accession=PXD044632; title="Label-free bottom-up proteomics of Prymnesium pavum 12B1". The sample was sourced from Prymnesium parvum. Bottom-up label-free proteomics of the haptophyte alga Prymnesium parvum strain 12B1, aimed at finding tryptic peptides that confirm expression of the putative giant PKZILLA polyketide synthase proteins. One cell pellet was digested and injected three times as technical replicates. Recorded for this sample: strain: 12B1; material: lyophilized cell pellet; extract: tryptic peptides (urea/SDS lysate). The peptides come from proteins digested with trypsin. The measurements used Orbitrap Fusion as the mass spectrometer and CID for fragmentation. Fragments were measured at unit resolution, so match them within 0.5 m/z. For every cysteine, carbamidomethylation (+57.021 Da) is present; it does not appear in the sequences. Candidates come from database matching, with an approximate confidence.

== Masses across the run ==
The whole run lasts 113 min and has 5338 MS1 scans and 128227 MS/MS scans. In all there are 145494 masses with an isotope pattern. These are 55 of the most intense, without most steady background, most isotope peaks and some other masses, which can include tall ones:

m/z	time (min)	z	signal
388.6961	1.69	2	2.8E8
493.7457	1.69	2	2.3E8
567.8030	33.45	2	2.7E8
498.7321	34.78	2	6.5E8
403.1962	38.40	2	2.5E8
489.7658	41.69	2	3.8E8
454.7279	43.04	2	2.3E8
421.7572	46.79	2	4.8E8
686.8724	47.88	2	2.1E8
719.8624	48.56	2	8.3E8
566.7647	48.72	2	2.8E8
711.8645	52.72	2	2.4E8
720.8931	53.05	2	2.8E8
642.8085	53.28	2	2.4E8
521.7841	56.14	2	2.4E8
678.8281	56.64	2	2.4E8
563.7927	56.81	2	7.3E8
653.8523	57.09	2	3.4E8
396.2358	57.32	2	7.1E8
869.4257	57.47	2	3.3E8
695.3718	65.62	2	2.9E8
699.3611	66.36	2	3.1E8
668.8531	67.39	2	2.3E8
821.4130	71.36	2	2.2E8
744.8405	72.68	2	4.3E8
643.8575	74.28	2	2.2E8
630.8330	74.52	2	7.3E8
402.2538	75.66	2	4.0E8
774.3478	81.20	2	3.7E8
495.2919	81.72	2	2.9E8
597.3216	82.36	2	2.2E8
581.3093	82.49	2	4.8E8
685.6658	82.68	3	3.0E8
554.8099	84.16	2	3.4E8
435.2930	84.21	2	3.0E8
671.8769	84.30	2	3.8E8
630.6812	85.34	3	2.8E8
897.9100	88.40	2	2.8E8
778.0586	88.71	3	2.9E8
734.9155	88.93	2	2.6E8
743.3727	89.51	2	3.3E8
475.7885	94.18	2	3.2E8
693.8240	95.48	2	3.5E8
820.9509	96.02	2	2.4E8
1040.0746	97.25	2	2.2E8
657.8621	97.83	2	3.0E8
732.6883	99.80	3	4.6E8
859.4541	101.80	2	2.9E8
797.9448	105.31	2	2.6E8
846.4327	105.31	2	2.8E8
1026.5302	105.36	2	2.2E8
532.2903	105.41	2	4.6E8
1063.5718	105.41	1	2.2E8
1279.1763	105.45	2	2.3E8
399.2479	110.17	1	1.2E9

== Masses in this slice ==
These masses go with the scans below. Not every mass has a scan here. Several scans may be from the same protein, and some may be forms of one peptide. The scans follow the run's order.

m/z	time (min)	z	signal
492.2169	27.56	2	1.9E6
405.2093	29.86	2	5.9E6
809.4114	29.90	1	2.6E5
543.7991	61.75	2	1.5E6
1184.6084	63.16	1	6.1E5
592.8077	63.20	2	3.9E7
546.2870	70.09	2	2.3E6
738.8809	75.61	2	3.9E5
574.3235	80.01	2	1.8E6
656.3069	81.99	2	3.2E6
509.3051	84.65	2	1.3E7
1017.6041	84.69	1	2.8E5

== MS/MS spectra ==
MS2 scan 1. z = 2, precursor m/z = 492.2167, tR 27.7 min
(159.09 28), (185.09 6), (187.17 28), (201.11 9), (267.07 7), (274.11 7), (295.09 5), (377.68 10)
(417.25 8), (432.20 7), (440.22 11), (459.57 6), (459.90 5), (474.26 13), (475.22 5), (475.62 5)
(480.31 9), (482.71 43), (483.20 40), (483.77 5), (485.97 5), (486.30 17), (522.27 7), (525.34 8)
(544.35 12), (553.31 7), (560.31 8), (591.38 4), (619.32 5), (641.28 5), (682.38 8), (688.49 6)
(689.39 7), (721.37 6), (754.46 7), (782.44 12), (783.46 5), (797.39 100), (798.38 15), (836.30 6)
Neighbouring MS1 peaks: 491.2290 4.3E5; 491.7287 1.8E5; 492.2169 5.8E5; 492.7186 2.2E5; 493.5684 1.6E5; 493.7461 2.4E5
Labelled peaks: 553.31: y5, 682.38: y6 +E, 797.39: y7 +D, 187.17: b2 +SV, 159.09: a2, 274.11: a3, 483.20: prec-H2O++, 798.38: y7 iso1
Candidates, best first:
* SVDEGDSFK 0.55
Protein: Uncharacterized protein (AB1Y20_005434, A0AB34J694), if the peptide is right

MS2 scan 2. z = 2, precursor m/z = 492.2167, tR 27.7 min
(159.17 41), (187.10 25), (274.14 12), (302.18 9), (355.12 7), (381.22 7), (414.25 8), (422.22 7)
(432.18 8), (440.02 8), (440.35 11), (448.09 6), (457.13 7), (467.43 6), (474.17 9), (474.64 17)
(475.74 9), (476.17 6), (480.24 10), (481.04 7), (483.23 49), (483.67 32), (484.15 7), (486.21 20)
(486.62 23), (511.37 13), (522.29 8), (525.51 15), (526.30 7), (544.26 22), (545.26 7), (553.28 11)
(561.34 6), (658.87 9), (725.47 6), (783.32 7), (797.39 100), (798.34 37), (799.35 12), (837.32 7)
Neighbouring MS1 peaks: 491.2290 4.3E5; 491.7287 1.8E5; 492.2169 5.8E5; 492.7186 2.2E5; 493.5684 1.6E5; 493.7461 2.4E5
Labelled peaks: 381.22: y3 +SFK, 553.28: y5 +GD, 797.39: y7 +DE, 187.10: b2 +SV, 302.18: b3 +D, 837.32: b8, 159.17: a2, 274.14: a3, 483.23: prec-H2O++, 798.34: y7 iso1
Candidates, best first:
* SVDEGDSFK 0.70
Protein: Uncharacterized protein (AB1Y20_005434, A0AB34J694), if the peptide is right

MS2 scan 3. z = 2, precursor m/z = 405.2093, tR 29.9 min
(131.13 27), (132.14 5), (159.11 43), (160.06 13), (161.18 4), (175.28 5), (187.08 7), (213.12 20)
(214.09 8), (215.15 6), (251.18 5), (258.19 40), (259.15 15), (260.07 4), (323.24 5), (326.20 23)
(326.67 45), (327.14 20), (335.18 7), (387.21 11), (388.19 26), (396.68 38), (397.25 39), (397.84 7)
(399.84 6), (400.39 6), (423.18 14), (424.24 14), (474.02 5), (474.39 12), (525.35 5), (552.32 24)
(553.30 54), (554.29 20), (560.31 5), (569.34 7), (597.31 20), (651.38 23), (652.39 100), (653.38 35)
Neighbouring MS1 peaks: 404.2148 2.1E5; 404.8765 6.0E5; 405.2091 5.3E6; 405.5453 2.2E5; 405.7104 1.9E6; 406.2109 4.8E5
Labelled peaks: 175.28: y1 +R, 423.18: y3 +TF, 552.32: y4 +E, 651.38: y5 +V, 326.67: y5++, 159.11: b2 +SA, 258.19: b3 +V, 387.21: b4 +E, 131.13: a2
Candidates, best first:
* SAVETFR 0.95
Protein: PsbP C-terminal domain-containing protein (AB1Y20_006732, A0AB34IZ79)

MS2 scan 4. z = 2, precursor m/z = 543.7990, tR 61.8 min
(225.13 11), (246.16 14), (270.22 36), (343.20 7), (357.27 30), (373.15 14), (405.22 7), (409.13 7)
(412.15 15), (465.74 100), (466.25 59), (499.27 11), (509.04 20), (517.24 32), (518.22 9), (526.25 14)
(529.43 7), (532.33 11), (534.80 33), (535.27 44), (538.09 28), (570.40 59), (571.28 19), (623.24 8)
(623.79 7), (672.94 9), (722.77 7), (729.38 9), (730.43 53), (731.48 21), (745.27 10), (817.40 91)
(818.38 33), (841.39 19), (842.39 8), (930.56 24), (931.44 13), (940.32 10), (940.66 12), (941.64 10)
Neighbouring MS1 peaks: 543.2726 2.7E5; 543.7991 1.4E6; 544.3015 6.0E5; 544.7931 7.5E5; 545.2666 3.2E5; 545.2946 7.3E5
Labelled peaks: 246.16: y2 +VK, 570.40: y5 +PNL, 730.43: y6 +C, 817.40: y7 +S, 409.13: y7++, 930.56: y8 +L, 465.74: y8++, 270.22: b3 +GVL, 357.27: b4 +S, 517.24: b5 +C, 841.39: b8 +PNL, 940.66: b9 +V, 499.27: b5-H2O, 535.27: prec-H2O++, 518.22: b5 iso1, 571.28: y5 iso1, 731.48: y6 iso1, 818.38: y7 iso1, 842.39: b8 iso1, 931.44: y8 iso1
Candidates, best first:
* GVLSCPNLVK 0.99
Protein: Uncharacterized protein (AB1Y20_005434, A0AB34J694)

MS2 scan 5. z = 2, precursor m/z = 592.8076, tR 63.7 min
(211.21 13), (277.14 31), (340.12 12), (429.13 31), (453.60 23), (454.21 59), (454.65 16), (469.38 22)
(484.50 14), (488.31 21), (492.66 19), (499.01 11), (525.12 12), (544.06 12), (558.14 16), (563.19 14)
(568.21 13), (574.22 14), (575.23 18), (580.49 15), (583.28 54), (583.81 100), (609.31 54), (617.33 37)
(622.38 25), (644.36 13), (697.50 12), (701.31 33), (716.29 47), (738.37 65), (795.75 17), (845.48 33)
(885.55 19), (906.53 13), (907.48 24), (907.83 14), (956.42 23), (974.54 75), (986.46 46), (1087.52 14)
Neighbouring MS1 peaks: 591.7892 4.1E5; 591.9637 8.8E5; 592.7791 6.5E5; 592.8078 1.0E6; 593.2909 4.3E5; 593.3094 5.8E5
Labelled peaks: 488.31: y4, 617.33: y5 +E, 716.29: y6 +V, 845.48: y7 +E, 974.54: y8 +E, 1087.52: y9 +L, 211.21: b2 +PL, 340.12: b3 +E, 469.38: b4 +E, 568.21: b5 +V, 697.50: b6 +E, 956.42: y8-H2O, 583.81: prec-H2O++
Candidates, best first:
* PLEEVEAIER 0.99
Protein: Uncharacterized protein (AB1Y20_005434, A0AB34J694)

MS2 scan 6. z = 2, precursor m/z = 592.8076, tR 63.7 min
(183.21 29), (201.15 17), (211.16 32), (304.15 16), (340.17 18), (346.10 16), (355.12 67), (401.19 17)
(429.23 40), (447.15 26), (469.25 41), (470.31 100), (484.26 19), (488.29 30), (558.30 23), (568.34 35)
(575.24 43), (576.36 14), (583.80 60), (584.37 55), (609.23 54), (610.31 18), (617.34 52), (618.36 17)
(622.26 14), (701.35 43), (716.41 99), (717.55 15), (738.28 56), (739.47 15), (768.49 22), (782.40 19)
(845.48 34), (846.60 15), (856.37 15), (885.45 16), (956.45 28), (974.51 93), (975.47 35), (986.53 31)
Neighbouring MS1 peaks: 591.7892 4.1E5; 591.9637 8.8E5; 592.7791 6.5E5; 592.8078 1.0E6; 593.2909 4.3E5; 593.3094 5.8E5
The same precursor as scan 5 and at about the same time. The peaks in common include that scan's b3, b4, b5, y4, y5, y6, y7 and y8.
Labelled peaks: 304.15: y2 +ER, 488.29: y4 +AI, 617.34: y5 +E, 716.41: y6 +V, 845.48: y7 +E, 974.51: y8 +E, 211.16: b2 +PL, 340.17: b3 +E, 469.25: b4 +E, 568.34: b5 +V, 768.49: b7 +EA, 956.45: y8-H2O, 183.21: a2, 583.80: prec-H2O++, 618.36: y5 iso1, 717.55: y6 iso1, 846.60: y7 iso1, 975.47: y8 iso1
Candidates, best first:
* PLEEVEAIER 0.99
Protein: Uncharacterized protein (AB1Y20_005434, A0AB34J694)

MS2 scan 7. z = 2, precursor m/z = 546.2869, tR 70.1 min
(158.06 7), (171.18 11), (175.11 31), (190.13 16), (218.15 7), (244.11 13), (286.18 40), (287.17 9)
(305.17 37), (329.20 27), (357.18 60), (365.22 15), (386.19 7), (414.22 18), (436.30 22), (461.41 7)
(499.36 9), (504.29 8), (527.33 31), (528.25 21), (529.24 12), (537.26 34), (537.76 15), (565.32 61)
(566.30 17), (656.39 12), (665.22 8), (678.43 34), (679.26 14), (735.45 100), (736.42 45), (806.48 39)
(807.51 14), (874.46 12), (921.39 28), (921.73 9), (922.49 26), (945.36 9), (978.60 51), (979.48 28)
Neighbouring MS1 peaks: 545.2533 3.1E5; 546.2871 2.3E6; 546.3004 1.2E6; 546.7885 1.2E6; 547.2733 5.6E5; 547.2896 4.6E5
Labelled peaks: 218.15: y2 +AK, 365.22: y3 +F, 436.30: y4 +A, 565.32: y5 +E, 678.43: y6 +I, 735.45: y7 +G, 806.48: y8 +A, 921.39: y9 +D, 461.41: y9++, 978.60: y10 +G, 171.18: b2 +IG, 286.18: b3 +D, 357.18: b4 +A, 414.22: b5 +G, 527.33: b6 +I, 656.39: b7 +E, 874.46: b9 +AF, 945.36: b10 +A, 329.20: a4, 386.19: a5, 499.36: a6, 537.26: prec-H2O++, 566.30: y5 iso1, 679.26: y6 iso1, 736.42: y7 iso1, 807.51: y8 iso1, 979.48: y10 iso1
Candidates, best first:
* IGDAGIEAFAK 0.99
Protein: Uncharacterized protein (AB1Y20_005434, A0AB34J694)

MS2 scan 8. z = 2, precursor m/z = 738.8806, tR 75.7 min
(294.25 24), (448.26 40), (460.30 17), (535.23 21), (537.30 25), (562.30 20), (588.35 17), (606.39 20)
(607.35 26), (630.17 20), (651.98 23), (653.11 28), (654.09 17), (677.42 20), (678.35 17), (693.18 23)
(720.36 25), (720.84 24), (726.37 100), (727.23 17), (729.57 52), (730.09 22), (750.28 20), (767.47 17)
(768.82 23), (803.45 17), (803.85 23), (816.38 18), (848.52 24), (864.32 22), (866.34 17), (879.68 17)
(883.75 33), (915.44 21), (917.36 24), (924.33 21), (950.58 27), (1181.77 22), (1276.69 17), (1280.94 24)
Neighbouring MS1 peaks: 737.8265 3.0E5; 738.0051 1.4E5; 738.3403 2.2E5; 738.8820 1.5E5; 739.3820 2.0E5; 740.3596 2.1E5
Labelled peaks: 562.30: y6, 879.68: y9 +GFL, 950.58: y10 +A, 1181.77: y12 +AC, 1280.94: y13 +V, 915.44: b9, 729.57: prec-H2O++
Candidates, best first:
* VPVACAGFLGSATAR 0.90
Protein: Nudix hydrolase domain-containing protein (AB1Y20_001503, A0AB34KBG5)

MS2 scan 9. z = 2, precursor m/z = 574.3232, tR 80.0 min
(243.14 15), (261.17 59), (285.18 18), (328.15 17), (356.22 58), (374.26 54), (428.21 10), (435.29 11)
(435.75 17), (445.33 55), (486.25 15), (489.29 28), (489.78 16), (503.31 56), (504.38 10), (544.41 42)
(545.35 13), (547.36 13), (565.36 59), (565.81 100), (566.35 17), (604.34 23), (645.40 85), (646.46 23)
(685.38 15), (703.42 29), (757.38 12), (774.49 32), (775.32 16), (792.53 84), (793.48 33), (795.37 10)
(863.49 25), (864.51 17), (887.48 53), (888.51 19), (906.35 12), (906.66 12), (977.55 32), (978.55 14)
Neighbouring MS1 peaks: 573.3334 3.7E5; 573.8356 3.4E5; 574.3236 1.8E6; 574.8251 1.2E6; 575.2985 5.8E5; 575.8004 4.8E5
Labelled peaks: 261.17: y2 +NK, 374.26: y3 +I, 445.33: y4 +A, 544.41: y5 +V, 645.40: y6 +T, 792.53: y7 +F, 863.49: y8 +A, 977.55: y9 +N, 489.29: y9++, 285.18: b3 +GLN, 356.22: b4 +A, 503.31: b5 +F, 604.34: b6 +T, 703.42: b7 +V, 774.49: b8 +A, 887.48: b9 +I, 243.14: y2-H2O, 428.21: y4-NH3, 486.25: b5-NH3, 685.38: b7-H2O, 757.38: b8-NH3, 328.15: a4, 565.81: prec-H2O++, 504.38: b5 iso1, 545.35: y5 iso1, 646.46: y6 iso1, 775.32: b8 iso1, 793.48: y7 iso1, 864.51: y8 iso1, 888.51: b9 iso1, 978.55: y9 iso1
Candidates, best first:
* GLNAFTVAINK 0.99
Protein: Uncharacterized protein (AB1Y20_005434, A0AB34J694)

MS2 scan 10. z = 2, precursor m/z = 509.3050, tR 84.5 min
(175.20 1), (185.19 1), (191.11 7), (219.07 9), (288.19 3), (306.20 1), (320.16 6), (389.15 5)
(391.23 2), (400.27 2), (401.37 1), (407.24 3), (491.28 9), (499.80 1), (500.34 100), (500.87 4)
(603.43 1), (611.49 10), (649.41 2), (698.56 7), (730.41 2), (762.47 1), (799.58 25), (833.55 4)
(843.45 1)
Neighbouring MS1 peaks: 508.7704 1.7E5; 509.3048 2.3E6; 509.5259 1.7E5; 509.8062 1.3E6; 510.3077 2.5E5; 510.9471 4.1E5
Labelled peaks: 175.20: y1 +R, 288.19: y2 +I, 401.37: y3 +L, 611.49: y5 +PL, 698.56: y6 +S, 799.58: y7 +T, 400.27: y7++, 219.07: b2 +AF, 320.16: b3 +T, 407.24: b4 +S, 730.41: b7 +PLL, 389.15: b4-H2O, 191.11: a2, 500.34: prec-H2O++
Candidates, best first:
* AFTSPLLIR 0.99
Protein: PsbP C-terminal domain-containing protein (AB1Y20_006732, A0AB34IZ79)

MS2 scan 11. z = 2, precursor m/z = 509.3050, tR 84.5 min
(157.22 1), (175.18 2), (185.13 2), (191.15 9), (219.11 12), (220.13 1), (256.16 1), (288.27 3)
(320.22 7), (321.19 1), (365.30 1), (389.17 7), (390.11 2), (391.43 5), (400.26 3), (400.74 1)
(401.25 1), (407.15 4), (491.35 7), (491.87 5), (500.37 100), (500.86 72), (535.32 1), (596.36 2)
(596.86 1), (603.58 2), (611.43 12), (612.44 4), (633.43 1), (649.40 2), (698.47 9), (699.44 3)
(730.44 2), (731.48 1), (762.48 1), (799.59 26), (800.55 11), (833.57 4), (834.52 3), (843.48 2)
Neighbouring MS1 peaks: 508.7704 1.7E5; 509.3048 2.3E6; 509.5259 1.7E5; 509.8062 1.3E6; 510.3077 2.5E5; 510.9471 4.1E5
The same precursor as scan 10 and at about the same time. Shared peaks include scan 10's b4, b7, y1, y2, y5, y6, y7 and y7++.
Labelled peaks: 175.18: y1 +R, 288.27: y2 +I, 611.43: y5 +PLL, 698.47: y6 +S, 799.59: y7 +T, 400.26: y7++, 219.11: b2 +AF, 320.22: b3 +T, 407.15: b4 +S, 730.44: b7 +PLL, 843.48: b8 +I, 391.43: y7-H2O++, 389.17: b4-H2O, 191.15: a2, 500.37: prec-H2O++, 390.11: b4-H2O iso1, 612.44: y5 iso1, 699.44: y6 iso1, 731.48: b7 iso1, 800.55: y7 iso1
Candidates, best first:
* AFTSPLLIR 0.99
Protein: PsbP C-terminal domain-containing protein (AB1Y20_006732, A0AB34IZ79)

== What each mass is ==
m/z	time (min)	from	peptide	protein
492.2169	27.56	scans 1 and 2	SVDEGDSFK (uncertain)	Uncharacterized protein (A0AB34J694), if the peptide is right
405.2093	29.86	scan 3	SAVETFR	PsbP C-terminal domain-containing protein (A0AB34IZ79)
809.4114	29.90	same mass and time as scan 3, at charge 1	SAVETFR	PsbP C-terminal domain-containing protein (A0AB34IZ79)
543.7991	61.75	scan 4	GVLSCPNLVK	Uncharacterized protein (A0AB34J694)
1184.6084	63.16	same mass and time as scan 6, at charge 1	PLEEVEAIER	Uncharacterized protein (A0AB34J694)
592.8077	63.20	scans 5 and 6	PLEEVEAIER	Uncharacterized protein (A0AB34J694)
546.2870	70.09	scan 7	IGDAGIEAFAK	Uncharacterized protein (A0AB34J694)
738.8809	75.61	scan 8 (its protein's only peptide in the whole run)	VPVACAGFLGSATAR	Nudix hydrolase domain-containing protein (A0AB34KBG5) (rests on one peptide)
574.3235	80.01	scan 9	GLNAFTVAINK	Uncharacterized protein (A0AB34J694)
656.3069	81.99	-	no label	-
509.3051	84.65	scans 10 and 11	AFTSPLLIR	PsbP C-terminal domain-containing protein (A0AB34IZ79)
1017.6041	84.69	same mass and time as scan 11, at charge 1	AFTSPLLIR	PsbP C-terminal domain-containing protein (A0AB34IZ79)

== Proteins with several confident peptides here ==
- Scans 3, 10 and 11: 2 peptides of PsbP C-terminal domain-containing protein (AB1Y20_006732, A0AB34IZ79). These scans cover residues 103-111 and 251-257 of its 270 residues.
- Scans 4, 5, 6, 7 and 9: 4 peptides of Uncharacterized protein (AB1Y20_005434, A0AB34J694). These scans cover residues 133-142, 177-187, 240-250 and 311-320 of its 333 residues. Scans 1 and 2 may belong here too.